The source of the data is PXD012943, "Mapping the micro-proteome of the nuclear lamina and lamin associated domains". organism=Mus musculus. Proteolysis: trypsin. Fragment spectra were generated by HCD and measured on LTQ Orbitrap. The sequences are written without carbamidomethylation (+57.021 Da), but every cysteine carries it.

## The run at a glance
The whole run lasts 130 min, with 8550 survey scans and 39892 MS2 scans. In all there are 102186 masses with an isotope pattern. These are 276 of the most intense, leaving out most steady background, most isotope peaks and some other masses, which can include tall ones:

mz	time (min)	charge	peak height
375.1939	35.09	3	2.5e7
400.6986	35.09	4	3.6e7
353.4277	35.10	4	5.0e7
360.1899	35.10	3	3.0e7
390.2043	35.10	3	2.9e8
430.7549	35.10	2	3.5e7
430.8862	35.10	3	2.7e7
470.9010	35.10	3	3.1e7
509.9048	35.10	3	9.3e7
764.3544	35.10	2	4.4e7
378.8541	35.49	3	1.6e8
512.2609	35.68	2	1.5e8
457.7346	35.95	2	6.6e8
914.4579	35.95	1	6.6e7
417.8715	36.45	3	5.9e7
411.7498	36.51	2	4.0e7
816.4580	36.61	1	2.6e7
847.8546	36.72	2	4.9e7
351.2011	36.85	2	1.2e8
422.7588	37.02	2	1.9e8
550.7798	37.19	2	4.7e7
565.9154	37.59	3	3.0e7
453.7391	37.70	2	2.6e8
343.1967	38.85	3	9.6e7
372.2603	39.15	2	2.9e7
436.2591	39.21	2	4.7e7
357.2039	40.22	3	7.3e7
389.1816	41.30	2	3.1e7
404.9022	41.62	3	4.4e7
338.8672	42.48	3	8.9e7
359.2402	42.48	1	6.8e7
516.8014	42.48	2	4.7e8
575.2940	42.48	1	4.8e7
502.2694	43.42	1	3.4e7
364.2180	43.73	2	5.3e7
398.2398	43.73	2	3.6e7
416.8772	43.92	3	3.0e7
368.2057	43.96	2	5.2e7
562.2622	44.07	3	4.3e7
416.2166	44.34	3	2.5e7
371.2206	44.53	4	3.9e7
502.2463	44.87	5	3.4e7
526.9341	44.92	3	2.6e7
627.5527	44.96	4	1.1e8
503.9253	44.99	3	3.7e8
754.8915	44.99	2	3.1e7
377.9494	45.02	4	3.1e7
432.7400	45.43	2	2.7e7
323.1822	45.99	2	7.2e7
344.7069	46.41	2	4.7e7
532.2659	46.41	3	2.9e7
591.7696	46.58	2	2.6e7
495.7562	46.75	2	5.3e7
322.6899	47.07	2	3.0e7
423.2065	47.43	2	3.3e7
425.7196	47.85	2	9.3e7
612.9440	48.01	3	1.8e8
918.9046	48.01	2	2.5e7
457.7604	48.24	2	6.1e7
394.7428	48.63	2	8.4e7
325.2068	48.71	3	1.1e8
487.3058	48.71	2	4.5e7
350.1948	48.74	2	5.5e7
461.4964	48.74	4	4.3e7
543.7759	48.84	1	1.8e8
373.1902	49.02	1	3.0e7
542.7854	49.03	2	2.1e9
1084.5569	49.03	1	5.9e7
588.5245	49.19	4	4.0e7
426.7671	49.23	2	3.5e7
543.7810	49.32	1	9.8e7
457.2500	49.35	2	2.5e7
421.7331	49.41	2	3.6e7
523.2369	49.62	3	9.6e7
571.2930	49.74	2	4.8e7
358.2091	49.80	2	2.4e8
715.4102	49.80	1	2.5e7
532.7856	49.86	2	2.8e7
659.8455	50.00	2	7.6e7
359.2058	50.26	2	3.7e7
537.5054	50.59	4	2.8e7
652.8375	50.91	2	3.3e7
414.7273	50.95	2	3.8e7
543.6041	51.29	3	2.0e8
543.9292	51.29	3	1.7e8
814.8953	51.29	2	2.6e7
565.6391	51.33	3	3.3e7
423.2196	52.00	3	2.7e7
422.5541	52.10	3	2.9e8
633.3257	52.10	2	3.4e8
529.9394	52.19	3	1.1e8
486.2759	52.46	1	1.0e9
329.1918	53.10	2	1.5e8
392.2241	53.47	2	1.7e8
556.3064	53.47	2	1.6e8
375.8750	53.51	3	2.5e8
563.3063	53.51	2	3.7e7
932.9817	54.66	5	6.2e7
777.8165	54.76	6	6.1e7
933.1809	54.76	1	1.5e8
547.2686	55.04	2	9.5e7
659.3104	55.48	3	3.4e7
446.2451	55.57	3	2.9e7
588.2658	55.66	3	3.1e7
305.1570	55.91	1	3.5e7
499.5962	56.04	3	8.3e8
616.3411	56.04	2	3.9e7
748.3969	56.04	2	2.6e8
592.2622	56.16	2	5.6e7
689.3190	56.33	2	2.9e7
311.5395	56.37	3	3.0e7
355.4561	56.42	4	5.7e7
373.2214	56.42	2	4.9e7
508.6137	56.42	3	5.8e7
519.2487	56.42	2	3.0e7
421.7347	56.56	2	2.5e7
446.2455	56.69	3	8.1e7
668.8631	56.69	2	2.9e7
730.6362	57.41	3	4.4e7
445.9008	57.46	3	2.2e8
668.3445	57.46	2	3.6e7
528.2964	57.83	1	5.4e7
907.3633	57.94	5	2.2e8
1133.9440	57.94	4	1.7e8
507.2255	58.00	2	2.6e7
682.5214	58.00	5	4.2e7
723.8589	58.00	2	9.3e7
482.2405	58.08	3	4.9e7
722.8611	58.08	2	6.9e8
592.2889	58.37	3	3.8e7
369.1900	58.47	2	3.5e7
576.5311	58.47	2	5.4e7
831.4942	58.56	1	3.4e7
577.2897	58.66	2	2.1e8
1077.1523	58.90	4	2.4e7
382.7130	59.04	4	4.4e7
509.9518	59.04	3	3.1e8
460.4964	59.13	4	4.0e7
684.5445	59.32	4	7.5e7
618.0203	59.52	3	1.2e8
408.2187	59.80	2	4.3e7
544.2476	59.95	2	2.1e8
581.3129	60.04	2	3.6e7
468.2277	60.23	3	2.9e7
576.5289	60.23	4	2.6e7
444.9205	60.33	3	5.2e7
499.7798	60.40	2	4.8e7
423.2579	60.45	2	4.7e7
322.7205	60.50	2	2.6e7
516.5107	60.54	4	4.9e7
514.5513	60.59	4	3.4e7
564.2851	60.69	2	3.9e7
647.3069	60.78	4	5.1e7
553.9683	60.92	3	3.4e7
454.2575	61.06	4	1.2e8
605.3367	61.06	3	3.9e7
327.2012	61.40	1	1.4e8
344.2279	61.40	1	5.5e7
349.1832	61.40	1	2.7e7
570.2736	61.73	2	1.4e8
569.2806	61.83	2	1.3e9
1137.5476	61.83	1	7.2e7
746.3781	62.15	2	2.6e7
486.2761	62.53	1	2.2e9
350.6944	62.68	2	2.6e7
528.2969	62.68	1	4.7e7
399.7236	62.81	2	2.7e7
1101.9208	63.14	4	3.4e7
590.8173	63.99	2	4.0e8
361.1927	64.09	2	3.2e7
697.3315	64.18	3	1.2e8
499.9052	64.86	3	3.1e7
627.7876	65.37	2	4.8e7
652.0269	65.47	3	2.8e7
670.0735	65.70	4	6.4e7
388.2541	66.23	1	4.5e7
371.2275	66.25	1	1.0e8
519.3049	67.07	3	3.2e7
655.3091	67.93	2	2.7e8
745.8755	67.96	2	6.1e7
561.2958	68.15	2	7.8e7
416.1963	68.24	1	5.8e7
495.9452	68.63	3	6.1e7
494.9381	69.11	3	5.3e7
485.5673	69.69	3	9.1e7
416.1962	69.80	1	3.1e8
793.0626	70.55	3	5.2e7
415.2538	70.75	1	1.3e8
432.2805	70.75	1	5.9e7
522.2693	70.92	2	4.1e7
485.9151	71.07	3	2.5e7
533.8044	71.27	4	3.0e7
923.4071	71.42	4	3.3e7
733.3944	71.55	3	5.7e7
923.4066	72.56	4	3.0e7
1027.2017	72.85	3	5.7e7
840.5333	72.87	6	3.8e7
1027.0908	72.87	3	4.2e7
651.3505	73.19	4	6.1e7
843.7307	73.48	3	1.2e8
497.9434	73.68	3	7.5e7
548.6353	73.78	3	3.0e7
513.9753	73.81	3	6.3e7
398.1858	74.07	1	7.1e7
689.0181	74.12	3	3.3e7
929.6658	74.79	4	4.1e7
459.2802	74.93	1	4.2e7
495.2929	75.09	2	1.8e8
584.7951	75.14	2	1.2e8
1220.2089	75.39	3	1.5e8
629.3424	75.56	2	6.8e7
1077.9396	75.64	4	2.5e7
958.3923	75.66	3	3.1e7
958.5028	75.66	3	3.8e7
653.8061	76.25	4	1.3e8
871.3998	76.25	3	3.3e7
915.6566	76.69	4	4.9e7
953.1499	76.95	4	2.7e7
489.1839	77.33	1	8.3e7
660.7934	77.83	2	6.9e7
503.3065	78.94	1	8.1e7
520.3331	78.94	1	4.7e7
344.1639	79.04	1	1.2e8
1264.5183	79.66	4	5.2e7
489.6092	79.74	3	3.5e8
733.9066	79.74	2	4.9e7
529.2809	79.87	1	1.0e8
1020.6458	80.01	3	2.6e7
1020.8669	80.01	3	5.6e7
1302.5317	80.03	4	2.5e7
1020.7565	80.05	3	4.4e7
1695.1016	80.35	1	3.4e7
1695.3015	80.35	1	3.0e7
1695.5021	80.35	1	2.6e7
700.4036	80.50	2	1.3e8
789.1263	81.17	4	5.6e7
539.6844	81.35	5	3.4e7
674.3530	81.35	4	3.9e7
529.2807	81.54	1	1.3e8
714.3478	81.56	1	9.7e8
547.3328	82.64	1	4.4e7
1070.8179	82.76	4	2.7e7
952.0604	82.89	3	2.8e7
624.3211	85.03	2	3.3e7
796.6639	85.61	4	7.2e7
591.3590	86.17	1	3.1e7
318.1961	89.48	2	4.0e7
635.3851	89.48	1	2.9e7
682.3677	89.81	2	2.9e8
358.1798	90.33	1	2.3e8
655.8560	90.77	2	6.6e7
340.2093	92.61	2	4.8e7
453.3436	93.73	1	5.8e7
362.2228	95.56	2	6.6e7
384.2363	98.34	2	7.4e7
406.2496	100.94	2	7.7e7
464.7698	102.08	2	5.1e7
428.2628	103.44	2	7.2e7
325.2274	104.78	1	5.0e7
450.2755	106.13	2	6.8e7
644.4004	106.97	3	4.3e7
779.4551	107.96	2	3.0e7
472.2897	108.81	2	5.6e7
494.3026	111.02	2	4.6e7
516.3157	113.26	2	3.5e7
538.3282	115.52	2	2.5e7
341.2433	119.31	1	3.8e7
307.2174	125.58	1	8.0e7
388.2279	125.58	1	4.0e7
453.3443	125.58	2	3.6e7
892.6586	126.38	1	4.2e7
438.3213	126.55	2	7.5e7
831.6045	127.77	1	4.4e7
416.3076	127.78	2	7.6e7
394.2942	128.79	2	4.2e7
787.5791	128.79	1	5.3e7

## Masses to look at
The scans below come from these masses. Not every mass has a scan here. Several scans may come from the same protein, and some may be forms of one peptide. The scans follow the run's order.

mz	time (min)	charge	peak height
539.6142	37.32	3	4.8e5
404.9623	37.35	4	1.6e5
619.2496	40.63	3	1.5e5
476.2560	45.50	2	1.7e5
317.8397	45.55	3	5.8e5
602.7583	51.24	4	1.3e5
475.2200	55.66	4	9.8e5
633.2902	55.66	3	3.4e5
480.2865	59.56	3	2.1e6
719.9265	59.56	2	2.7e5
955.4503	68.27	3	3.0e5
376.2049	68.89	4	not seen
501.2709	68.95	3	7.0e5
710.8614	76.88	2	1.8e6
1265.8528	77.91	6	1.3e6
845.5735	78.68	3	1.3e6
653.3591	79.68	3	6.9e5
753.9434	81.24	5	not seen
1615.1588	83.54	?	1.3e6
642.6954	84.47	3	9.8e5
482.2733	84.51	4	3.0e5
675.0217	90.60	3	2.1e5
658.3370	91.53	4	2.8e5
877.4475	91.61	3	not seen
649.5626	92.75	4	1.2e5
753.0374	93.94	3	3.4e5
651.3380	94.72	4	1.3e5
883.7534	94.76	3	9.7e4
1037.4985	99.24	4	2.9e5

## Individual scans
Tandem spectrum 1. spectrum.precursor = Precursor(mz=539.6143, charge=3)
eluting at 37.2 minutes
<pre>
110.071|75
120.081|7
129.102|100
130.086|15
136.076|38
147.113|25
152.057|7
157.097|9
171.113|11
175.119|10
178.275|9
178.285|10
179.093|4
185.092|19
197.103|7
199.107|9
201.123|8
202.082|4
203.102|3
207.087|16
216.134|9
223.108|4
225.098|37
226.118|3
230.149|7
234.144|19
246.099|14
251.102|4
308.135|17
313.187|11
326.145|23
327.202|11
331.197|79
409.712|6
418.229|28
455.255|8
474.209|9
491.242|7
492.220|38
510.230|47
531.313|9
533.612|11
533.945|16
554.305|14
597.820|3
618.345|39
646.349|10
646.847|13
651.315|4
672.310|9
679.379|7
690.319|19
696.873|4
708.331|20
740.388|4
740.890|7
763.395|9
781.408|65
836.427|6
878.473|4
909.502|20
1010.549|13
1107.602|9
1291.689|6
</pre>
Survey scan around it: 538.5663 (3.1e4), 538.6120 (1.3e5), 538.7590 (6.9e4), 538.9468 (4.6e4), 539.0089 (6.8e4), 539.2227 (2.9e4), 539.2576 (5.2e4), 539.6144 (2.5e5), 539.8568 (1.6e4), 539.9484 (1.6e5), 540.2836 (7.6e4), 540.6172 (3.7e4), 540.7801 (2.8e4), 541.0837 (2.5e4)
Rank 1: HSTPSPTKYSLSPSK
Est. probability: 0.99
Ion assignments:
110.07,H immonium
129.10,y(1)-H2O
130.09,y(1)-NH3
136.08,Y immonium
147.11,y(1)
157.10,y(3)-H2O++
171.11,int TP-CO
185.09,int PS
197.10,a(2)
199.11,int TP
201.12,int SL
207.09,b(2)-H2O
216.13,y(2)-H2O
223.11,int YS-CO
225.10,b(2)
230.15,int TK
234.14,y(2)
251.10,int YS
308.14,b(3)-H2O
313.19,y(3)-H2O
326.15,b(3)
327.20,int PTK
331.20,y(3)
409.71,b(8)-H2O++
418.23,y(4)
455.26,y(8)++
491.24,b(9)-H2O++
492.22,b(5)-H2O
510.23,b(5)
531.31,y(5)
533.61,precursor-H2O+++
533.95,precursor-H2O+++ isotope
554.31,y(10)++
597.82,y(11)++
618.35,y(6)
646.35,y(12)++
646.85,y(12)++ isotope
690.32,b(7)-H2O
696.87,y(13)++
708.33,b(7)
740.39,y(14)++
763.40,y(7)-H2O
781.41,y(7)
836.43,b(8)
909.50,y(8)
1010.55,y(9)
1107.60,y(10)
1291.69,y(12)

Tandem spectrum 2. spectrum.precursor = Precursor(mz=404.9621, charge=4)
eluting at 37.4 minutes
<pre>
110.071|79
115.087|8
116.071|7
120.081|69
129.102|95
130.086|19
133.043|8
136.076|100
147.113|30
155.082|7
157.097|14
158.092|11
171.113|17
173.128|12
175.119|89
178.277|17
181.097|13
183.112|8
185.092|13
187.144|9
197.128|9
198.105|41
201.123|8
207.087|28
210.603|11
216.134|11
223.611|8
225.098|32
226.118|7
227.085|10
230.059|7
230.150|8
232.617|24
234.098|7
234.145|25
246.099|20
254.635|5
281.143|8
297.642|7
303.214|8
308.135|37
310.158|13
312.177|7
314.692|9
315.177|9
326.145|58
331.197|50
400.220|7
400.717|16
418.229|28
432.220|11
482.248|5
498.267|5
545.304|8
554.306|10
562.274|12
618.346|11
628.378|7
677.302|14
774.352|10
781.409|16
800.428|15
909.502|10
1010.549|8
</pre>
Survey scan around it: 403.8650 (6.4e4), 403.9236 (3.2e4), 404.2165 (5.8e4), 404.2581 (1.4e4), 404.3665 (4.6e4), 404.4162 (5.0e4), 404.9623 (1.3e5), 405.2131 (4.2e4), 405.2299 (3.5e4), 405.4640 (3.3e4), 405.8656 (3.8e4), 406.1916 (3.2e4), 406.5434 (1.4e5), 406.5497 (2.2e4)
Same neutral mass as scan 1, in a different charge state and at about the same time. Shared peaks include scan 1's y(2), y(3), y(4), y(6), y(7), y(8), y(9) and y(10)++.
Rank 1: HSTPSPTKYSLSPSK
Est. probability: 0.99
Ion assignments:
110.07,H immonium
129.10,y(1)-H2O
130.09,y(1)-NH3
136.08,Y immonium
147.11,y(1)
157.10,y(3)-H2O++
173.13,int SL-CO
183.11,int SL-H2O
185.09,int PS
201.12,int SL
207.09,b(2)-H2O
216.13,y(2)-H2O
225.10,b(2)
230.15,int TK
234.15,y(2)
308.14,b(3)-H2O
326.15,b(3)
331.20,y(3)
400.22,y(4)-H2O
418.23,y(4)
545.30,y(10)-H2O++
554.31,y(10)++
618.35,y(6)
781.41,y(7)
909.50,y(8)
1010.55,y(9)

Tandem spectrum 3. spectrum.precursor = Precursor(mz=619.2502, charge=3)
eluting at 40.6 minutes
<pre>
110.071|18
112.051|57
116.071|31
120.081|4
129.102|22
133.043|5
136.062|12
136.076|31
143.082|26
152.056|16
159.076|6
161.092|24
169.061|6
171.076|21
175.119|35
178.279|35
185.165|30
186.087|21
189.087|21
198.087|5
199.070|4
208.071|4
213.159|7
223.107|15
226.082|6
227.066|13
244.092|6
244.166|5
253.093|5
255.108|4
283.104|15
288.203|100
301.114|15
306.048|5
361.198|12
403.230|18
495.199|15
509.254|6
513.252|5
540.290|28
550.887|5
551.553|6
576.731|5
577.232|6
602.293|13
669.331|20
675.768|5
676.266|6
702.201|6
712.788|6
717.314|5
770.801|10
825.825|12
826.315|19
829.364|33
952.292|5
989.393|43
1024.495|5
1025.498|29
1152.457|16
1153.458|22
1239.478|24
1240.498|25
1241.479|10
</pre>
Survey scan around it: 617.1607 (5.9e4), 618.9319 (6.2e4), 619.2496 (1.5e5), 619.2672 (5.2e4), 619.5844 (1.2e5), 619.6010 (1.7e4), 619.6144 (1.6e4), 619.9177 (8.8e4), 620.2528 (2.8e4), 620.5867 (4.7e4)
Rank 1: STQDGQSYCCEHDLR
Est. probability: 0.99
Ion assignments:
110.07,H immonium
133.04,C(cam) immonium
136.08,Y immonium
161.09,a(2)
171.08,b(2)-H2O
175.12,y(1)
186.09,int GQ
189.09,b(2)
244.09,int QD
253.09,int HD
288.20,y(2)
301.11,int QDG
403.23,y(3)
495.20,y(7)++
540.29,y(4)
576.73,y(8)++
577.23,y(8)++ isotope
669.33,y(5)
675.77,y(10)-NH3++
676.27,y(10)-NH3++ isotope
712.79,y(11)++
829.36,y(6)
989.39,y(7)
1152.46,y(8)
1153.46,y(8) isotope
1239.48,y(9)

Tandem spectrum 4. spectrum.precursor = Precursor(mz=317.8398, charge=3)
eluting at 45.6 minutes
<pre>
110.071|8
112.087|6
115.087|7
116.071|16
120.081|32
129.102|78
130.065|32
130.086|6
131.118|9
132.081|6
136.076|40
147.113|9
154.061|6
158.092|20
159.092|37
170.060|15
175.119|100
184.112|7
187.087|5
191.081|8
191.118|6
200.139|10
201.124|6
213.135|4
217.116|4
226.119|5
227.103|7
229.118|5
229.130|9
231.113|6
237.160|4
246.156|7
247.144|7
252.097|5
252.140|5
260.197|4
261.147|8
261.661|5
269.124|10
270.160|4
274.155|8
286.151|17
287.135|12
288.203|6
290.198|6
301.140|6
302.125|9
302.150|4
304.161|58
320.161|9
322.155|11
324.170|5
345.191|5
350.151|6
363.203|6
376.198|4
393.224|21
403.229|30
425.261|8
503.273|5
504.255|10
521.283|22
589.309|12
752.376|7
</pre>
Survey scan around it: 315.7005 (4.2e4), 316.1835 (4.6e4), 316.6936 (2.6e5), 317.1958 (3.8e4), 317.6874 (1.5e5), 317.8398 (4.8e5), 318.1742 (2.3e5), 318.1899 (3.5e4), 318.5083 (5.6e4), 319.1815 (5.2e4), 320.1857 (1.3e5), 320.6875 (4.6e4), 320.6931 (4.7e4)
Rank 1: AKYWVER
Est. probability: 0.99
Ion assignments:
112.09,R-NH3 immonium
136.08,Y immonium
158.09,y(1)-NH3
159.09,W immonium
175.12,y(1)
200.14,b(2)
201.12,int VE-CO
229.12,int VE
286.15,y(2)-H2O
287.14,y(2)-NH3
304.16,y(2)
322.16,int YW-CO
345.19,b(3)-H2O
350.15,int YW
363.20,b(3)
403.23,y(3)
589.31,y(4)
752.38,y(5)

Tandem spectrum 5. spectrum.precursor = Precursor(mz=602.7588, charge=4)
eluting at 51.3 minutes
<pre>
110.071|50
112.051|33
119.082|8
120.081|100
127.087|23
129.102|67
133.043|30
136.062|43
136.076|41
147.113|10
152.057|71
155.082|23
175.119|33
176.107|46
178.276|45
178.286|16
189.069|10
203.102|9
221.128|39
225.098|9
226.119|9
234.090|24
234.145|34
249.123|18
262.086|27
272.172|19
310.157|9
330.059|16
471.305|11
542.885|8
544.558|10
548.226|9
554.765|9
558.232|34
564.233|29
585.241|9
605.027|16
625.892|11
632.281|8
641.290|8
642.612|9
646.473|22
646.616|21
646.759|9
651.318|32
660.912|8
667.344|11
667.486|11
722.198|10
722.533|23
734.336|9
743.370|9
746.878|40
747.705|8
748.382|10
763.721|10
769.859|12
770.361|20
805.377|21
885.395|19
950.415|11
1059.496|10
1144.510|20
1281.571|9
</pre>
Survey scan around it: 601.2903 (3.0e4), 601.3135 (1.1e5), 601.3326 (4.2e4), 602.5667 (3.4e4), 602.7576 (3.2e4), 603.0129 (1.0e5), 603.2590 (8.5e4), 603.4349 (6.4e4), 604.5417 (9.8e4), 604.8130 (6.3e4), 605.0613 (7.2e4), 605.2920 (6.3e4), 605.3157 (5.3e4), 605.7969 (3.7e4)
Rank 1: FTCTECASGIHSCFVCKESK
Est. probability: 0.90
Ion assignments:
110.07,H immonium
120.08,F immonium
129.10,y(1)-H2O
133.04,C(cam) immonium
147.11,y(1)
221.13,a(2)
234.15,y(2)
249.12,b(2)
632.28,y(10)-H2O++
641.29,y(10)++
651.32,y(5)
769.86,y(13)++
770.36,y(13)++ isotope
805.38,y(14)++
885.40,y(15)++
1144.51,y(9)
1281.57,y(10)

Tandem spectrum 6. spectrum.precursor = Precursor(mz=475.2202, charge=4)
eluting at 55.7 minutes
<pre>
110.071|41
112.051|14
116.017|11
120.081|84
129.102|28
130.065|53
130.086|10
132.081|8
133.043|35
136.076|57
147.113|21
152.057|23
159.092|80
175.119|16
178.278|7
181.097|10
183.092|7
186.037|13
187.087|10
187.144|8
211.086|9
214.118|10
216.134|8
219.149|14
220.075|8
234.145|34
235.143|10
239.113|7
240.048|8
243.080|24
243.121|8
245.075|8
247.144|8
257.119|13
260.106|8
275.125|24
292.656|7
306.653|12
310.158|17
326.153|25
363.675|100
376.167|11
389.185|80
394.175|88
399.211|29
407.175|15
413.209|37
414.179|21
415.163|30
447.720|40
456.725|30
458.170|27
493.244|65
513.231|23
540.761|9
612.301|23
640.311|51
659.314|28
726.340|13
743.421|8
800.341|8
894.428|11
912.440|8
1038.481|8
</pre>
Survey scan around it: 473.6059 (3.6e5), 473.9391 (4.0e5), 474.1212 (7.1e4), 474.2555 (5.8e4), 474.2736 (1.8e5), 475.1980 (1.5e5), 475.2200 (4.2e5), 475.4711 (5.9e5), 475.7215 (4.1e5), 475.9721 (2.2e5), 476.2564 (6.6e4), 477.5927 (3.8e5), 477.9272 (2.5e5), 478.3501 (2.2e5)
Rank 1: HHTHVNVSWCFVCSK
Est. probability: 0.99
Ion assignments:
110.07,H immonium
120.08,F immonium
129.10,y(1)-H2O
130.09,y(1)-NH3
133.04,C(cam) immonium
147.11,y(1)
159.09,W immonium
214.12,int VN
216.13,y(2)-H2O
219.15,int FV-CO
234.15,y(2)
239.11,int HT
247.14,int FV
257.12,b(4)++
260.11,int VC
275.13,b(2)
306.65,b(5)++
363.68,b(6)++
376.17,y(3)-H2O
394.18,y(3)
407.18,int CFV
413.21,b(7)++
447.72,b(8)-H2O++
456.73,b(8)++
493.24,y(4)
513.23,b(4)
540.76,b(9)-H2O++
612.30,b(5)
640.31,y(5)
726.34,b(6)
800.34,y(6)
894.43,b(8)-H2O
912.44,b(8)

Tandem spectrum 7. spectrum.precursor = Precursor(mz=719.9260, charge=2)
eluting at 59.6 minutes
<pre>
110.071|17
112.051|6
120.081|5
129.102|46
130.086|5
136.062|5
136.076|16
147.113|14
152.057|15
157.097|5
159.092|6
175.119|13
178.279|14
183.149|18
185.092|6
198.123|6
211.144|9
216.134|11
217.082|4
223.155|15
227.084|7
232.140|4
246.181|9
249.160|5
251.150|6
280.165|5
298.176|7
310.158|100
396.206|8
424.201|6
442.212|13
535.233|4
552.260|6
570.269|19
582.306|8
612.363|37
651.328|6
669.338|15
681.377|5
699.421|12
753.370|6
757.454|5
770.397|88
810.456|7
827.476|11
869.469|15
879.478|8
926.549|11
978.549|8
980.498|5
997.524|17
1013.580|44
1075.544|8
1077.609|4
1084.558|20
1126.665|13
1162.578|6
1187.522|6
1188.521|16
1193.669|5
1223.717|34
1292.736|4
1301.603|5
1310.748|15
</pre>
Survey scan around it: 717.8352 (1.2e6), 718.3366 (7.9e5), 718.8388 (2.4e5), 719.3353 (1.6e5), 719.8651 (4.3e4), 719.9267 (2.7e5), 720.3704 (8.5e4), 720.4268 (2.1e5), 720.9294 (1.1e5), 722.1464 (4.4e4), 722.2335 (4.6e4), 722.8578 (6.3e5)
Rank 1: KSPLSVQK[Biotin]VVK
Est. probability: 0.90
Ion assignments:
129.10,y(1)-H2O
130.09,y(1)-NH3
147.11,y(1)
198.12,b(2)-H2O
216.13,b(2)
246.18,y(2)
298.18,b(6)-NH3++
582.31,int VQK[Biotin]
669.34,int SVQK[Biotin]
681.38,int VQK[Biotin]V
699.42,y(4)
810.46,y(5)-NH3
827.48,y(5)
879.48,int PLSVQK[Biotin]
926.55,y(6)
1013.58,y(7)
1126.67,y(8)
1193.67,b(9)
1223.72,y(9)
1292.74,b(10)
1310.75,y(10)

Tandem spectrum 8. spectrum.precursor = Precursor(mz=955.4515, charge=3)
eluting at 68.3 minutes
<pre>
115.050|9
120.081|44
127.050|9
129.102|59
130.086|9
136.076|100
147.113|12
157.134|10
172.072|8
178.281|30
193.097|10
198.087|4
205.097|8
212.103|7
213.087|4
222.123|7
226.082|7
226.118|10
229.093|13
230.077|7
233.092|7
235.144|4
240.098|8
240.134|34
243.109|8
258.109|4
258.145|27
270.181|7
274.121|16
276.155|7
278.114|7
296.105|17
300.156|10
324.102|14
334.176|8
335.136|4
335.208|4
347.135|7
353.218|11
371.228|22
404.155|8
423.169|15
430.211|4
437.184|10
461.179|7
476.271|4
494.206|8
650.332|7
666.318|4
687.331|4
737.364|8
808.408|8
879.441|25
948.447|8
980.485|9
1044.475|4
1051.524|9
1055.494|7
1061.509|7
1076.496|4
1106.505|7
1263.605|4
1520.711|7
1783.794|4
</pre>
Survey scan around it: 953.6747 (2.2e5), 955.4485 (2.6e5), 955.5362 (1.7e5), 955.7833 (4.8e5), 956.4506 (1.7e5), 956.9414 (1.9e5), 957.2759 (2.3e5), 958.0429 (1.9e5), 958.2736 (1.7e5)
Rank 1: NPGNQAAYEHFETMKNQWIDNVEK isolated at M+1
Est. probability: 0.20
Alternatives: NGGGGAGELDKKEQEAK[Biotin]PSPEPAAGSR isolated at M+1 (0.10); NGGGGAGELDKK[Biotin]EQEAKPSPEPAAGSR isolated at M+1 (0.10); N[Deamidated]GGGGAGELDKKEQEAK[Biotin]PSPEPAAGSR (0.05)
Ion assignments (top candidate):
120.08,F immonium
129.10,y(1)-H2O
130.09,y(1)-NH3
136.08,Y immonium
147.11,y(1)
212.10,b(2)
258.15,y(2)-H2O
276.16,y(2)
494.21,b(5)-NH3

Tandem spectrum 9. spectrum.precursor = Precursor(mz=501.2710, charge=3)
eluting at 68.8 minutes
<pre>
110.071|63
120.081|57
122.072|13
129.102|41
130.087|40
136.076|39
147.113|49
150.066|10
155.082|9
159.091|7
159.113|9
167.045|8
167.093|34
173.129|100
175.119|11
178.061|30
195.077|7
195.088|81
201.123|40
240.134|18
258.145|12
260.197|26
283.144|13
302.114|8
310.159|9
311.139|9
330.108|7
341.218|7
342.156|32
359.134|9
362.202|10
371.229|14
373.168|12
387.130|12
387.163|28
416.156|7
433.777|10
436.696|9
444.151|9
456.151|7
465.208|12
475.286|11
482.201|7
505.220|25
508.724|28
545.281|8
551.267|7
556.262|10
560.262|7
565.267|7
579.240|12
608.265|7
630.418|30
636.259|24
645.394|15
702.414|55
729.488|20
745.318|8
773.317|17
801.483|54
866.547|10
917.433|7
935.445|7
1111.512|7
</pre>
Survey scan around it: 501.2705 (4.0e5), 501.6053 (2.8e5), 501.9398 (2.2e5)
Rank 1: GHFYMHVGSLLLK
Est. probability: 0.99
Ion assignments:
110.07,H immonium
120.08,F immonium
129.10,y(1)-H2O
130.09,y(1)-NH3
136.08,Y immonium
147.11,y(1)
167.09,a(2)
195.09,b(2)
240.13,int GSL-H2O
258.15,int GSL
260.20,y(2)
283.14,int FY-CO
311.14,int FY
342.16,b(3)
371.23,int GSLL
387.16,b(6)++
433.78,y(8)++
436.70,b(7)++
465.21,b(8)++
505.22,b(4)
508.72,b(9)++
556.26,b(10)-H2O++
565.27,b(10)++
579.24,int HFYM
608.27,a(5)
630.42,y(6)
636.26,b(5)
729.49,y(7)
773.32,b(6)
866.55,y(8)
1111.51,b(10)-H2O
Probable second peptide in the scan: SIVGGLLQSK [z=2] - b(2) 201.12, y(3) 362.20, y(4) 475.29, y(6) 645.39, y(7) 702.41, y(8) 801.48

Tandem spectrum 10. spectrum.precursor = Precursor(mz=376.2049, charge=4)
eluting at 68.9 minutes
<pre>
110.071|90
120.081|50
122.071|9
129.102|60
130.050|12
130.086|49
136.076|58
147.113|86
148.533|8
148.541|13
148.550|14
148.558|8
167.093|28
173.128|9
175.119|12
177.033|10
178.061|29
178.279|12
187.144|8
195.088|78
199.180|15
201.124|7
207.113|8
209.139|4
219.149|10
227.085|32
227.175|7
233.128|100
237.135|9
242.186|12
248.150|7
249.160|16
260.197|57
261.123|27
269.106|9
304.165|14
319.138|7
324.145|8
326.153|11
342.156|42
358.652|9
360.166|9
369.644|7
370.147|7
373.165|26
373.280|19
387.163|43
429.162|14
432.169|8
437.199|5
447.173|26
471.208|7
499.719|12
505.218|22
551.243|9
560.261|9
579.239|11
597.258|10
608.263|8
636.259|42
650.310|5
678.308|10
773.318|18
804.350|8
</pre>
The same neutral mass as scan 9, in a different charge state and at about the same time. The peaks in common include that scan's b(2), b(3), b(4), b(5), b(6), b(6)++, y(1) and y(2).
Rank 1: GHFYMHVGSLLLK
Est. probability: 0.99
Ion assignments:
110.07,H immonium
120.08,F immonium
129.10,y(1)-H2O
130.09,y(1)-NH3
136.08,Y immonium
147.11,y(1)
167.09,a(2)
173.13,int SL-CO
187.14,y(3)++
195.09,b(2)
199.18,int LL-CO
201.12,int SL
209.14,int HV-CO
227.18,int LL
237.14,int HV
242.19,y(2)-H2O
260.20,y(2)
269.11,int MH
324.15,b(3)-H2O
342.16,b(3)
373.28,y(3)
387.16,b(6)++
432.17,int YMH
499.72,b(9)-H2O++
505.22,b(4)
579.24,int HFYM
608.26,a(5)
636.26,b(5)
773.32,b(6)

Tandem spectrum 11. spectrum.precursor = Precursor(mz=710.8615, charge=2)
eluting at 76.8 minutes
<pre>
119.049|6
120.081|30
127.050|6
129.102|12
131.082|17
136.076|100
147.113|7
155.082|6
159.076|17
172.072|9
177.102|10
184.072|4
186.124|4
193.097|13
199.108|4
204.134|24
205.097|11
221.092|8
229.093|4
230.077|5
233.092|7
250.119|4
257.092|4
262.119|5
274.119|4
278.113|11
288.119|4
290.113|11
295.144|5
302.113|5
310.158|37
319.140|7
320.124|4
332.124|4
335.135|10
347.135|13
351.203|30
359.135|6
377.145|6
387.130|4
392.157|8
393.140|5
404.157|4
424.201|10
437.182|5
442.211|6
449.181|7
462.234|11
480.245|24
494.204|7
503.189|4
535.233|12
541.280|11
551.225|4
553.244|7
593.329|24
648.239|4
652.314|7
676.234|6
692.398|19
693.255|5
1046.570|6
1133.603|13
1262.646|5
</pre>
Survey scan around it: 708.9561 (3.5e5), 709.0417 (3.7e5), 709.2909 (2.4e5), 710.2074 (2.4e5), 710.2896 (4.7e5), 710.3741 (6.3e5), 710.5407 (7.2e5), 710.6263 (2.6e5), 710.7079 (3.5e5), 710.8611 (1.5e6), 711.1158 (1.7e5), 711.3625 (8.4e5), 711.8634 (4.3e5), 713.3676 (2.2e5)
Rank 1: SAESK[Biotin]VIEFGK
Est. probability: 0.90
Ion assignments:
120.08,F immonium
129.10,y(1)-H2O
131.08,a(2)
147.11,y(1)
159.08,b(2)
186.12,y(2)-H2O
204.13,y(2)
288.12,b(3)
351.20,y(3)
462.23,y(4)-H2O
480.25,y(4)
541.28,int SK[Biotin]V
593.33,y(5)
692.40,y(6)
1046.57,y(7)
1133.60,y(8)
1262.65,y(9)

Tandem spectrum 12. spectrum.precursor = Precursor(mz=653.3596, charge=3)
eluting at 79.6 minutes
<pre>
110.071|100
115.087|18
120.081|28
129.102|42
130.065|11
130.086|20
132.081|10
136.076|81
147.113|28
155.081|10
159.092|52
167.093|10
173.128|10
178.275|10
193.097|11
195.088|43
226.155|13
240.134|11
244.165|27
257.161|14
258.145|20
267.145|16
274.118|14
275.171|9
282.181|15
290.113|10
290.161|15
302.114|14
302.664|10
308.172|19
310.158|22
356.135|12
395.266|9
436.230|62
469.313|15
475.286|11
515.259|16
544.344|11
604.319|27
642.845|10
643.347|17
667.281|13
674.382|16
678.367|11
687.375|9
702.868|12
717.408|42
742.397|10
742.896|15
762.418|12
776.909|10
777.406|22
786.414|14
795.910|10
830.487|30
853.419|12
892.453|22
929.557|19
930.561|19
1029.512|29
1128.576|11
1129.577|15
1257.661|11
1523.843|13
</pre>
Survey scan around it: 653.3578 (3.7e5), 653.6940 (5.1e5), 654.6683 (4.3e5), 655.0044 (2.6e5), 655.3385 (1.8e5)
Rank 1: HGLQPALLVHW[Dioxidation]AQSLQK
Est. probability: 0.90
Ion assignments:
110.07,H immonium
129.10,y(1)-H2O
130.09,y(1)-NH3
147.11,y(1)
159.09,W immonium
167.09,a(2)
195.09,b(2)
257.16,y(2)-H2O
258.15,y(2)-NH3
267.15,b(5)++
275.17,y(2)
282.18,int PAL
290.11,int W[Dioxidation]A
290.16,b(3)-H2O
302.66,b(6)++
308.17,b(3)
356.14,int HW[Dioxidation]
395.27,int PALL
436.23,b(4)
475.29,y(4)
515.26,y(8)++
604.32,b(6)
642.85,b(11)++
674.38,y(6)
678.37,b(12)++
717.41,b(7)
742.40,b(13)++
742.90,b(13)++ isotope
776.91,b(14)-H2O++
830.49,b(8)
892.45,y(7)
929.56,b(9)
930.56,b(9) isotope
1029.51,y(8)
1128.58,y(9)
1129.58,y(9) isotope

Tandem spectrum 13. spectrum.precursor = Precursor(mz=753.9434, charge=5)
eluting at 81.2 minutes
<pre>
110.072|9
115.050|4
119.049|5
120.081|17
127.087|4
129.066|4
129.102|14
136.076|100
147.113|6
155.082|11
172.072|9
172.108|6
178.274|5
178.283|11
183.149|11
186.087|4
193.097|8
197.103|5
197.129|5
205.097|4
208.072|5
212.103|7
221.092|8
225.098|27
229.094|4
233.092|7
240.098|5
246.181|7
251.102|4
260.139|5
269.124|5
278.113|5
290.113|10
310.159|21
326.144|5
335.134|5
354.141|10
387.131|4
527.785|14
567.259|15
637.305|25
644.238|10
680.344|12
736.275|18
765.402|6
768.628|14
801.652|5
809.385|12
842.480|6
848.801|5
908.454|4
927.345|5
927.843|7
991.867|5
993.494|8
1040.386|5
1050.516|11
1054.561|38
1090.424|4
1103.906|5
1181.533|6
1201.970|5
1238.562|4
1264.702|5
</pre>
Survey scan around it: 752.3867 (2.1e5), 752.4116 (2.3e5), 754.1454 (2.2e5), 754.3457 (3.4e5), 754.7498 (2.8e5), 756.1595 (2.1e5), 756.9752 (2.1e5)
Rank 1: SHETDGGSAHGDEEDDGPHFEPVVPLPDK[Biotin]IEVK
Est. probability: 0.40
Ion assignments:
110.07,H immonium
120.08,F immonium
129.10,y(1)-H2O
147.11,y(1)
197.10,a(2)
225.10,b(2)
246.18,y(2)
326.14,a(3)
354.14,b(3)
527.79,y(7)++
567.26,int PDK[Biotin]
644.24,b(19)+++
680.34,int LPDK[Biotin]
736.28,b(21)+++
768.63,b(22)+++
801.65,b(23)+++
809.39,int PDK[Biotin]IE
842.48,y(5)
848.80,b(17)++
908.45,int PDK[Biotin]IEV
1054.56,y(7)
1103.91,b(21)++
1201.97,b(23)++
1264.70,y(9)

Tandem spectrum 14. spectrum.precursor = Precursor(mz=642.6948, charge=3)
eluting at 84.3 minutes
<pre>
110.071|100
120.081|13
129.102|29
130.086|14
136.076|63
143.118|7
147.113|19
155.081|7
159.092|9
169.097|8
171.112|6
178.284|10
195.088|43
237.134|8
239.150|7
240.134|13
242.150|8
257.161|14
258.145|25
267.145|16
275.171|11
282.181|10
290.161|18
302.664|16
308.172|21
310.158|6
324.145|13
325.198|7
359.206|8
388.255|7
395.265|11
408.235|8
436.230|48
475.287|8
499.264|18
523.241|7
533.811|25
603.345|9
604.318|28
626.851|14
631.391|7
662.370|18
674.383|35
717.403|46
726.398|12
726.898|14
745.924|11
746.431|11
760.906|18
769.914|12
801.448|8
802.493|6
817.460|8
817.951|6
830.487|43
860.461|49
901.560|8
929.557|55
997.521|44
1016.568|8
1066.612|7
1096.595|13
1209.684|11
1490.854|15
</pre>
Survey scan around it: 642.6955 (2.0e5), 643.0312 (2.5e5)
Against scan 12, the neutral mass is about 31.99 Da lighter. Shared peaks include that scan's b(6)++, b(7), b(8), b(9), y(1), y(2), y(4) and y(6). Moved by the same mass, divided by the ion's charge: scan 12's b(11)++ to 626.85, b(12)++ to 662.37, b(13)++ to 726.40, y(7) to 860.46, y(8) to 997.52.
Rank 1: HGLQPALLVHWAQSLQK
Est. probability: 0.99
Ion assignments:
110.07,H immonium
129.10,y(1)-H2O
130.09,y(1)-NH3
143.12,int GL-CO
147.11,y(1)
159.09,W immonium
169.10,int PA
171.11,int GL
195.09,b(2)
237.13,int VH
242.15,int LQ
257.16,y(2)-H2O
258.15,y(2)-NH3
267.15,b(5)++
275.17,y(2)
282.18,int PAL
290.16,b(3)-H2O
302.66,b(6)++
308.17,b(3)
324.15,int HW
359.21,b(7)++
388.26,y(3)
395.27,int PALL
408.24,a(4)
436.23,b(4)
475.29,y(4)
499.26,y(8)++
523.24,int HWAQ
533.81,b(10)++
603.35,y(5)
604.32,b(6)
626.85,b(11)++
631.39,int PALLVH
662.37,b(12)++
674.38,y(6)
717.40,b(7)
726.40,b(13)++
726.90,b(13)++ isotope
745.92,y(13)++
746.43,y(13)++ isotope
760.91,b(14)-H2O++
769.91,b(14)++
801.45,y(14)-NH3++
802.49,a(8)
817.95,b(15)-NH3++
830.49,b(8)
860.46,y(7)
901.56,a(9)
929.56,b(9)
997.52,y(8)
1066.61,b(10)
1096.60,y(9)
1209.68,y(10)
1490.85,y(13)

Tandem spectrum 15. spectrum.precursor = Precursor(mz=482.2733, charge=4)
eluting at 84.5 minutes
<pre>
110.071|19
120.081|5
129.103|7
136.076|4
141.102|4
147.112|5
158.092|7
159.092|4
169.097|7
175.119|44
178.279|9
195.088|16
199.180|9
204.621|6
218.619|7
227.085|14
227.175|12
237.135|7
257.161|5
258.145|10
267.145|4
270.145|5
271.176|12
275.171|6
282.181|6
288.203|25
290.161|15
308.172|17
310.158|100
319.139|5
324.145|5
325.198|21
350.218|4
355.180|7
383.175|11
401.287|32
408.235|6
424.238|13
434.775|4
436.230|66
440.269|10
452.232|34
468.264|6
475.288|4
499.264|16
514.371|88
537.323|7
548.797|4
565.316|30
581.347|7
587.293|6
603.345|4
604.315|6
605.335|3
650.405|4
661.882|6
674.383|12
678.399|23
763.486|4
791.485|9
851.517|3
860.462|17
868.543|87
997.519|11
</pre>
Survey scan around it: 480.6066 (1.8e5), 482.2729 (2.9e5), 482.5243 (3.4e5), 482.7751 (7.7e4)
Same neutral mass as scan 14, at another charge and at about the same time. Shared peaks include that scan's y(1), y(2), y(4), y(5), y(6), y(7), y(8) and y(8)++.
Rank 1: HGLQPALLVHWAQSLQK
Est. probability: 0.99
Ion assignments:
110.07,H immonium
129.10,y(1)-H2O
147.11,y(1)
159.09,W immonium
195.09,b(2)
218.62,b(4)++
257.16,y(2)-H2O
258.15,y(2)-NH3
267.15,b(5)++
275.17,y(2)
282.18,int PAL
290.16,b(3)-H2O
308.17,b(3)
350.22,int LVH
408.24,a(4)
436.23,b(4)
475.29,y(4)
499.26,y(8)++
548.80,y(9)++
587.29,b(6)-NH3
603.35,y(5)
604.32,b(6)
605.34,y(10)++
661.88,y(11)++
674.38,y(6)
860.46,y(7)
997.52,y(8)

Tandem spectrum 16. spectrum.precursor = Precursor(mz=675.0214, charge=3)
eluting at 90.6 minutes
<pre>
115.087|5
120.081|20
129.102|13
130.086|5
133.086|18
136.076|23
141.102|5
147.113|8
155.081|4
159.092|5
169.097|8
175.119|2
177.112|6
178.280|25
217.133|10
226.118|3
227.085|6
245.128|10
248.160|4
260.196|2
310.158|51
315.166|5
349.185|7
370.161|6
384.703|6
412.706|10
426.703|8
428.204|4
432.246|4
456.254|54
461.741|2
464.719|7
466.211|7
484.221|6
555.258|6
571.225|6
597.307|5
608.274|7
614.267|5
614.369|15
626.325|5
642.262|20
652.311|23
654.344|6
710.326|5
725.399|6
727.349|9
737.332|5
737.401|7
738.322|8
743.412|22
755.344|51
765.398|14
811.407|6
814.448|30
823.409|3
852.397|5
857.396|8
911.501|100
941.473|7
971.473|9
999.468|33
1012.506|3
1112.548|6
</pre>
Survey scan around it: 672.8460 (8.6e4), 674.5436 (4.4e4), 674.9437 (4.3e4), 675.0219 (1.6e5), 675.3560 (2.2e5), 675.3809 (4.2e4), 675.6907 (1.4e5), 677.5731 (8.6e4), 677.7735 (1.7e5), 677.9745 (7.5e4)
Rank 1: FNGHDALPFLPAEK[Biotin]LK
Est. probability: 0.90
Ion assignments:
120.08,F immonium
129.10,y(1)-H2O
130.09,y(1)-NH3
141.10,int PA-CO
147.11,y(1)
169.10,int PA
217.13,int PF-CO
245.13,int PF
260.20,y(2)
426.70,b(8)++
456.25,y(6)++
466.21,int EK[Biotin]-H2O
484.22,int EK[Biotin]
555.26,int AEK[Biotin]
571.23,b(5)
597.31,int EK[Biotin]L
614.27,a(6)
614.37,y(3)
642.26,b(6)
652.31,int PAEK[Biotin]
725.40,y(4)-H2O
727.35,a(7)
737.33,b(7)-H2O
738.32,b(7)-NH3
743.41,y(4)
755.34,b(7)
765.40,int PAEK[Biotin]L
814.45,y(5)
852.40,b(8)
911.50,y(6)
971.47,a(9)
999.47,b(9)
1112.55,b(10)

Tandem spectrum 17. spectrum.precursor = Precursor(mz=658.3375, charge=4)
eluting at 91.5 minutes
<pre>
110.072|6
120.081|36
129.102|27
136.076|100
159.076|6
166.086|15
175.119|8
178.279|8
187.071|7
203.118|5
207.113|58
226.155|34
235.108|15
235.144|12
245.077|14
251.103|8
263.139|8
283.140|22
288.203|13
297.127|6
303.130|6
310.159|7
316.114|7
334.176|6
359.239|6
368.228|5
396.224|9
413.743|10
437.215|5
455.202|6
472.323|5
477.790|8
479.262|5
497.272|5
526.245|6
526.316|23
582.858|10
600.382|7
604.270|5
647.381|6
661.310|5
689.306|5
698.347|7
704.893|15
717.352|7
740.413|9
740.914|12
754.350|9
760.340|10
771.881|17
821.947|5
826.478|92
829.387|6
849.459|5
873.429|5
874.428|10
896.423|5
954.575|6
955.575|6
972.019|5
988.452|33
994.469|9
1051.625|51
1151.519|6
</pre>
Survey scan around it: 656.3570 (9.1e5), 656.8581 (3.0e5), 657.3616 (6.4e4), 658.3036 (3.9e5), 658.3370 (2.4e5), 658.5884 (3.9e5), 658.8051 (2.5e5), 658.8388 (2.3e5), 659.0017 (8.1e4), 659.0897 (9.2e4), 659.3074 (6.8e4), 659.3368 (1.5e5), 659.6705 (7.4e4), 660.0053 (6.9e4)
Rank 1: SFVW[Dioxidation]HALDYADELPKPEQLAIR
Est. probability: 0.85
Ion assignments:
110.07,H immonium
120.08,F immonium
136.08,Y immonium
159.08,int AD-CO
175.12,y(1)
187.07,int AD
207.11,a(2)
226.16,int PK
235.11,b(2)
245.08,int DE
288.20,y(2)
316.11,int ADE
334.18,b(3)
359.24,y(3)
413.74,y(7)++
437.22,b(7)++
455.20,int VW[Dioxidation]H
472.32,y(4)
477.79,y(8)++
526.25,int VW[Dioxidation]HA
526.32,y(9)++
582.86,y(10)++
600.38,y(5)
647.38,y(11)++
661.31,a(5)
689.31,b(5)
704.89,y(12)++
740.41,y(13)++
740.91,y(13)++ isotope
760.34,b(6)
821.95,y(14)++
826.48,y(7)
873.43,b(7)
954.58,y(8)
955.58,y(8) isotope
988.45,b(8)
1051.63,y(9)
1151.52,b(9)

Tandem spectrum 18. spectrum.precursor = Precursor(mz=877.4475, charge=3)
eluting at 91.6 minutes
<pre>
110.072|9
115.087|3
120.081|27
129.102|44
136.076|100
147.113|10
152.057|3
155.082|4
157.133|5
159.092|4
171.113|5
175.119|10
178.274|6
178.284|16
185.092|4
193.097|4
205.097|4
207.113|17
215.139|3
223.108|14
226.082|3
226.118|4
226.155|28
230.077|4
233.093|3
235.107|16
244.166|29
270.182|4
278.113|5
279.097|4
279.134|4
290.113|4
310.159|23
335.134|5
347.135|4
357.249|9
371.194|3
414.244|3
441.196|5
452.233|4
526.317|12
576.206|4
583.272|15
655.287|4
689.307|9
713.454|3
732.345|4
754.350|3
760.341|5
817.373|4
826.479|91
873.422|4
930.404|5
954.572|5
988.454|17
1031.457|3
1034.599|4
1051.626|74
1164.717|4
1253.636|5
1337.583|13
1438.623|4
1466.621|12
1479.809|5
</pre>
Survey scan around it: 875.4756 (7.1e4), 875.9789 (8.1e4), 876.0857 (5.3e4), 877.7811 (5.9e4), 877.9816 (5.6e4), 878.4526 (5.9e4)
Same neutral mass as scan 17, at another charge and at about the same time. Shared peaks include that scan's b(6), b(7), b(8), y(1), y(7), y(8), y(9) and y(9)++.
Rank 1: SFVW[Dioxidation]HALDYADELPKPEQLAIR
Est. probability: 0.85
Ion assignments:
110.07,H immonium
120.08,F immonium
136.08,Y immonium
159.09,W immonium
175.12,y(1)
207.11,a(2)
226.16,int PK
235.11,b(2)
279.10,int DY
371.19,int EQL
526.32,y(9)++
689.31,b(5)
732.35,a(6)
760.34,b(6)
826.48,y(7)
873.42,b(7)
954.57,y(8)
988.45,b(8)
1034.60,y(9)-NH3
1051.63,y(9)
1164.72,y(10)
1337.58,b(11)
1438.62,a(12)
1466.62,b(12)
1479.81,y(13)

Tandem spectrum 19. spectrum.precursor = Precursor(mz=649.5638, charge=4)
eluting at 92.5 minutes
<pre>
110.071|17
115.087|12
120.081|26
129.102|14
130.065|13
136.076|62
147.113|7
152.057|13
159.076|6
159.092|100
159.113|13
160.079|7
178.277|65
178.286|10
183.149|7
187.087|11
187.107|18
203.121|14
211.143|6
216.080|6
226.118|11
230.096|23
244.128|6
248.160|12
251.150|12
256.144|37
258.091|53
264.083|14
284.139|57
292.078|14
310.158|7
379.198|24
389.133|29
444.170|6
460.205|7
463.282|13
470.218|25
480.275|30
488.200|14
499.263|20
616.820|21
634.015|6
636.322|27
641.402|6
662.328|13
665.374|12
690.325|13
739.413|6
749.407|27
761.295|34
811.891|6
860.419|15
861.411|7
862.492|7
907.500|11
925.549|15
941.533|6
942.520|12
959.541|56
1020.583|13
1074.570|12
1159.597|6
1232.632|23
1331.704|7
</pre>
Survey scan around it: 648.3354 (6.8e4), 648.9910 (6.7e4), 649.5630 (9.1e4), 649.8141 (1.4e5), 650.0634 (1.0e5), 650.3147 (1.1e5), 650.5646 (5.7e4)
Rank 1: VSGYPWWPCMVSADPLLHNHTK
Est. probability: 0.99
Ion assignments:
110.07,H immonium
129.10,y(1)-H2O
136.08,Y immonium
147.11,y(1)
159.08,int SA
159.09,W immonium
159.11,a(2)
183.15,int PL-CO
187.11,b(2)
211.14,int PL
226.12,b(3)-H2O
230.10,int PC-CO
244.13,b(3)
248.16,y(2)
251.15,int LH
256.14,int PW-CO
258.09,int PC
264.08,int CM-CO
284.14,int PW
292.08,int CM
389.13,int PCM
444.17,int WPC
470.22,int PWW
480.28,y(8)++
488.20,int PCMV
499.26,y(4)
616.82,y(11)++
636.32,y(5)
662.33,a(6)
690.33,b(6)
749.41,y(6)
811.89,y(14)++
860.42,y(15)++
862.49,y(7)
941.53,y(8)-H2O
942.52,y(8)-NH3
959.54,y(8)
1074.57,y(9)
1232.63,y(11)
1331.70,y(12)

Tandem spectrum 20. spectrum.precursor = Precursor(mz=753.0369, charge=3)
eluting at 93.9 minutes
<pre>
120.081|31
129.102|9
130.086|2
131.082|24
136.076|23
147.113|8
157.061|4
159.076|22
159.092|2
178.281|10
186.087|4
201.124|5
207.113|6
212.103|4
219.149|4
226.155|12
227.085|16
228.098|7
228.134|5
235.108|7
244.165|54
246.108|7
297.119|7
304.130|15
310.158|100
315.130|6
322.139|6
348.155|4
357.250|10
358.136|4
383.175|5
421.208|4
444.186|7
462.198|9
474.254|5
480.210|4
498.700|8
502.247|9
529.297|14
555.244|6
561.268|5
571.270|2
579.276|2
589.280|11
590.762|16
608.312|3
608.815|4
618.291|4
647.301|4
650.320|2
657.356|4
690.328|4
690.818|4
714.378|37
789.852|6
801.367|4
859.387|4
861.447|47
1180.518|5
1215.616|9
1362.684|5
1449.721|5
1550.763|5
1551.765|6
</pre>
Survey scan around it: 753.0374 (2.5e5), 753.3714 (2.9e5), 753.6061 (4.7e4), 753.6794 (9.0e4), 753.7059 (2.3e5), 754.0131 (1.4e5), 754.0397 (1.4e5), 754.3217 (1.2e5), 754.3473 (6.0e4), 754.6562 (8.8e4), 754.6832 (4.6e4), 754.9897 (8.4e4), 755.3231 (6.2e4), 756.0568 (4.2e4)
Rank 1: SASSFVQTSFK[Biotin]FGQGDLPK
Est. probability: 0.90
Ion assignments:
120.08,F immonium
129.10,y(1)-H2O
130.09,y(1)-NH3
131.08,a(2)
147.11,y(1)
159.08,b(2)
186.09,int GQ
207.11,int SF-CO
226.16,y(2)-H2O
228.10,b(3)-H2O
228.13,int VQ
235.11,int SF
244.17,y(2)
246.11,b(3)
304.13,int SSF-H2O
315.13,b(4)-H2O
322.14,int SSF
357.25,y(3)
358.14,int GQGD
421.21,int SSFV
462.20,b(5)-H2O
474.25,int FK[Biotin]-CO
480.21,b(5)
502.25,int FK[Biotin]
529.30,y(5)
561.27,b(6)-H2O
571.27,int SFK[Biotin]-H2O
579.28,b(6)
589.28,int SFK[Biotin]
608.31,y(9)++
608.82,y(9)++ isotope
657.36,y(6)
690.33,int TSFK[Biotin]
714.38,y(7)
861.45,y(8)
1215.62,y(9)
1362.68,y(10)
1449.72,y(11)
1550.76,y(12)
1551.77,y(12) isotope

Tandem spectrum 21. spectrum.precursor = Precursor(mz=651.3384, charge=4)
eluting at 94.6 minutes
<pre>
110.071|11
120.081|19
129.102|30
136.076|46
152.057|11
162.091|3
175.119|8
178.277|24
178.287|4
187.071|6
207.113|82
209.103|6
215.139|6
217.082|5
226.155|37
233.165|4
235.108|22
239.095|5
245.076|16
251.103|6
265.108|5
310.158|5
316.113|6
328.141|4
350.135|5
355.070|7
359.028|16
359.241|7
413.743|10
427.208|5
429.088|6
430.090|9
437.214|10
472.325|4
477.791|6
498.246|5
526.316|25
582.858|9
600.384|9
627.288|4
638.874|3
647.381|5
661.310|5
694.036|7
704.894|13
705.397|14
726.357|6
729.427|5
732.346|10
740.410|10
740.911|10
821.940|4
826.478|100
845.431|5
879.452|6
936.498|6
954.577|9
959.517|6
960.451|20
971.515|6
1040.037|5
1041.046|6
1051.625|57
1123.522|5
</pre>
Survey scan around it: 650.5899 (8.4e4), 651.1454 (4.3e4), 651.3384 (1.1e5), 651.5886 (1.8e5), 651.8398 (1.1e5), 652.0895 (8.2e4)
Compared with scan 18, this peptide measures about 28.00 Da lighter. The peaks in common include scan 18's b(2), y(1), y(7), y(8), y(9) and y(9)++. Moved by the same mass: scan 18's b(5) to 661.31, b(6) to 732.35, b(7) to 845.43, b(8) to 960.45.
Rank 1: SFVW[Trp->Kynurenin]HALDYADELPKPEQLAIR
Est. probability: 0.85
Ion assignments:
110.07,H immonium
120.08,F immonium
136.08,Y immonium
175.12,y(1)
187.07,int AD
207.11,a(2)
209.10,int HA
217.08,int DE-CO
226.16,int PK
235.11,b(2)
245.08,int DE
316.11,int ADE
328.14,int W[Trp->Kynurenin]H
350.14,int DYA
359.24,y(3)
413.74,y(7)++
427.21,int VW[Trp->Kynurenin]H
437.21,int HALD
472.33,y(4)
477.79,y(8)++
498.25,int VW[Trp->Kynurenin]HA
526.32,y(9)++
582.86,y(10)++
600.38,y(5)
647.38,y(11)++
661.31,b(5)
704.89,y(12)++
705.40,y(12)++ isotope
729.43,y(6)
732.35,b(6)
740.41,y(13)++
740.91,y(13)++ isotope
821.94,y(14)++
826.48,y(7)
845.43,b(7)
879.45,y(15)++
954.58,y(8)
960.45,b(8)
971.52,y(17)++
1051.63,y(9)
1123.52,b(9)

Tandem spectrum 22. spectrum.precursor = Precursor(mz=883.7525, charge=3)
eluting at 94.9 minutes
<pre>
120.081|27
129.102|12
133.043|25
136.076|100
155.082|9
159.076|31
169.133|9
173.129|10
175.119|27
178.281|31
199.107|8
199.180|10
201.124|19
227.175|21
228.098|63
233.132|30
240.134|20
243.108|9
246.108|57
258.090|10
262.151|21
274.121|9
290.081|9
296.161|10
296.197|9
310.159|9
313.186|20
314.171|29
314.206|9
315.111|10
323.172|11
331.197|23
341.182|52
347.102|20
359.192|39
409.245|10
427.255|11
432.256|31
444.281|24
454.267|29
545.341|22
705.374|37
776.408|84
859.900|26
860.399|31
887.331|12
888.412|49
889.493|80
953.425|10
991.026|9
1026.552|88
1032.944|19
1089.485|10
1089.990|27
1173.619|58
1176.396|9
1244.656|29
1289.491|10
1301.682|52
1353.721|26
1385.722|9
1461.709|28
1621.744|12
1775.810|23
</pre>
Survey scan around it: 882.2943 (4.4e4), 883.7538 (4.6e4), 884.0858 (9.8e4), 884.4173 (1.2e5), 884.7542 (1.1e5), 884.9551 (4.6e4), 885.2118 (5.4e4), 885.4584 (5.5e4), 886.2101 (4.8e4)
Rank 1: TGSLLLCEGPCCGAFHLACLGLSR
Est. probability: 0.99
Ion assignments:
120.08,F immonium
133.04,C(cam) immonium
155.08,int GP
159.08,b(2)
173.13,int SL-CO
175.12,y(1)
199.18,int LL-CO
201.12,int SL
227.18,int LL
228.10,b(3)-H2O
246.11,b(3)
258.09,int PC
262.15,y(2)
274.12,int LC
290.08,int CE
296.20,int SLL-H2O
314.21,int SLL
315.11,int GPC
331.20,a(4)
341.18,b(4)-H2O
347.10,int CEG
359.19,b(4)
432.26,y(4)
454.27,b(5)-H2O
545.34,y(5)
705.37,y(6)
776.41,y(7)
859.90,y(15)++
860.40,y(15)++ isotope
888.41,y(16)++
889.49,y(8)
1026.55,y(9)
1032.94,y(18)++
1089.49,y(19)++
1173.62,y(10)
1244.66,y(11)
1301.68,y(12)
1461.71,y(13)
1621.74,y(14)
1775.81,y(16)

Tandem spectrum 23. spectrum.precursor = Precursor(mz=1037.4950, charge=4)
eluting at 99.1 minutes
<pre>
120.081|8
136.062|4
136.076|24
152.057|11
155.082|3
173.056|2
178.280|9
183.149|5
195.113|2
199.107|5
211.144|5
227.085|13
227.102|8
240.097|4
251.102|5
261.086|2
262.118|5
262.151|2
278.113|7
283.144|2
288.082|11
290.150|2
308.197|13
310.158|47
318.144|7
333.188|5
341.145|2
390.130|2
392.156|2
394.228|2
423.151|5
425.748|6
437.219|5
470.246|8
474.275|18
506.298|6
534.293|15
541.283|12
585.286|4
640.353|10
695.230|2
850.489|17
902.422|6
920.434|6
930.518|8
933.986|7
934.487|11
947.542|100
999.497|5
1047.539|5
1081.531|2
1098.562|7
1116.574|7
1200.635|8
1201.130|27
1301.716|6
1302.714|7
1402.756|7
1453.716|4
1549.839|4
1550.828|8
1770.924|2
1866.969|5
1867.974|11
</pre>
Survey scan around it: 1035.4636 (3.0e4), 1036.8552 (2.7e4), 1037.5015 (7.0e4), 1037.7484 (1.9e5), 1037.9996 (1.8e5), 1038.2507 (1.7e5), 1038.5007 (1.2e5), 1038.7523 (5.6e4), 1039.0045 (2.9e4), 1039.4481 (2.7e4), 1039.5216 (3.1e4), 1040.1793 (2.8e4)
Rank 1: GDDYFNYNVQQTSTNPPLPEPGYFTK[Biotin]PPLVAHASR
Est. probability: 0.40
Ion assignments:
120.08,F immonium
136.08,Y immonium
155.08,int PG
173.06,b(2)
183.15,int PL-CO
195.11,int PP
199.11,int PE-CO
211.14,int PL
227.10,int PE
262.12,int FN
262.15,y(2)
278.11,int NY
288.08,b(3)
308.20,int PPL
318.14,int PGY
333.19,y(3)
392.16,int NYN
425.75,y(8)++
470.25,y(4)
474.28,y(9)++
534.29,int PPLPE
541.28,y(5)
640.35,y(6)
695.23,b(6)-NH3
850.49,y(8)
920.43,int PGYFTK[Biotin]
930.52,y(9)-NH3
933.99,y(15)++
934.49,y(15)++ isotope
947.54,y(9)
1200.64,y(20)++
1301.72,y(10)
1302.71,y(10) isotope
1402.76,y(11)
1549.84,y(12)
1866.97,y(15)
1867.97,y(15) isotope

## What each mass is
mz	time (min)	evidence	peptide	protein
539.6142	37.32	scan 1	HSTPSPTKYSLSPSK	Ranbp2
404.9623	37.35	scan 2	HSTPSPTKYSLSPSK	Ranbp2
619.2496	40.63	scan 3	STQDGQSYCCEHDLR	Nsd2
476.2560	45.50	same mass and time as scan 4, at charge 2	AKYWVER	Ranbp2
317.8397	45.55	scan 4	AKYWVER	Ranbp2
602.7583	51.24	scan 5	FTCTECASGIHSCFVCKESK	Nsd2
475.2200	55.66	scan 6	HHTHVNVSWCFVCSK	Nsd2
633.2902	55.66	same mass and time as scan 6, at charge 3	HHTHVNVSWCFVCSK	Nsd2
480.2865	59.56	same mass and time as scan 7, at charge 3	KSPLSVQK[Biotin]VVK	Nsd2
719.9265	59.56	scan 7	KSPLSVQK[Biotin]VVK	Nsd2
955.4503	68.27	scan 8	NPGNQAAYEHFETMKNQWIDNVEK isolated at M+1 (only a guess)	-
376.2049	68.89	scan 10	GHFYMHVGSLLLK	Ranbp2
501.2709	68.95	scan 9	GHFYMHVGSLLLK	Ranbp2
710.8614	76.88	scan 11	SAESK[Biotin]VIEFGK	Ranbp2
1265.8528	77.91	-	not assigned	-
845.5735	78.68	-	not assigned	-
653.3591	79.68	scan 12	HGLQPALLVHW[Dioxidation]AQSLQK	Ranbp2
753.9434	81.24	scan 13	SHETDGGSAHGDEEDDGPHFEPVVPLPDK[Biotin]IEVK (only a guess)	Ranbp2, if the peptide is right
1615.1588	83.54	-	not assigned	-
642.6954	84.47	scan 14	HGLQPALLVHWAQSLQK	Ranbp2
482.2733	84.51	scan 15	HGLQPALLVHWAQSLQK	Ranbp2
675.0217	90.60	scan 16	FNGHDALPFLPAEK[Biotin]LK	Nsd2
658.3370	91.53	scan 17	SFVW[Dioxidation]HALDYADELPKPEQLAIR	Ranbp2
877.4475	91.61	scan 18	SFVW[Dioxidation]HALDYADELPKPEQLAIR	Ranbp2
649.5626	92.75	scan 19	VSGYPWWPCMVSADPLLHNHTK	Nsd2
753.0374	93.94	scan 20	SASSFVQTSFK[Biotin]FGQGDLPK	Ranbp2
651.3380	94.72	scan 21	SFVW[Trp->Kynurenin]HALDYADELPKPEQLAIR	Ranbp2
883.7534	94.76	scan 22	TGSLLLCEGPCCGAFHLACLGLSR	Nsd2
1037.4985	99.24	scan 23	GDDYFNYNVQQTSTNPPLPEPGYFTK[Biotin]PPLVAHASR (only a guess)	Ranbp2, if the peptide is right

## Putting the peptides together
- Scans 1, 2, 4, 9, 10, 11, 12, 14, 15, 17, 18, 20 and 21: 7 peptides of E3 SUMO-protein ligase RanBP2 (Ranbp2, Q9ERU9). These scans cover residues 114-120, 288-300, 568-584, 777-791, 992-1002, 1257-1278 and 1438-1456 of its 3053 residues. Scans 13 and 23 may belong here too.
- Scans 3, 5, 6, 7, 16, 19 and 22: 7 peptides of Histone-lysine N-methyltransferase NSD2 (Nsd2, Q8BVE8). These scans cover residues 7-17, 65-80, 230-251, 676-699, 705-724, 825-839 and 1315-1329 of its 1365 residues.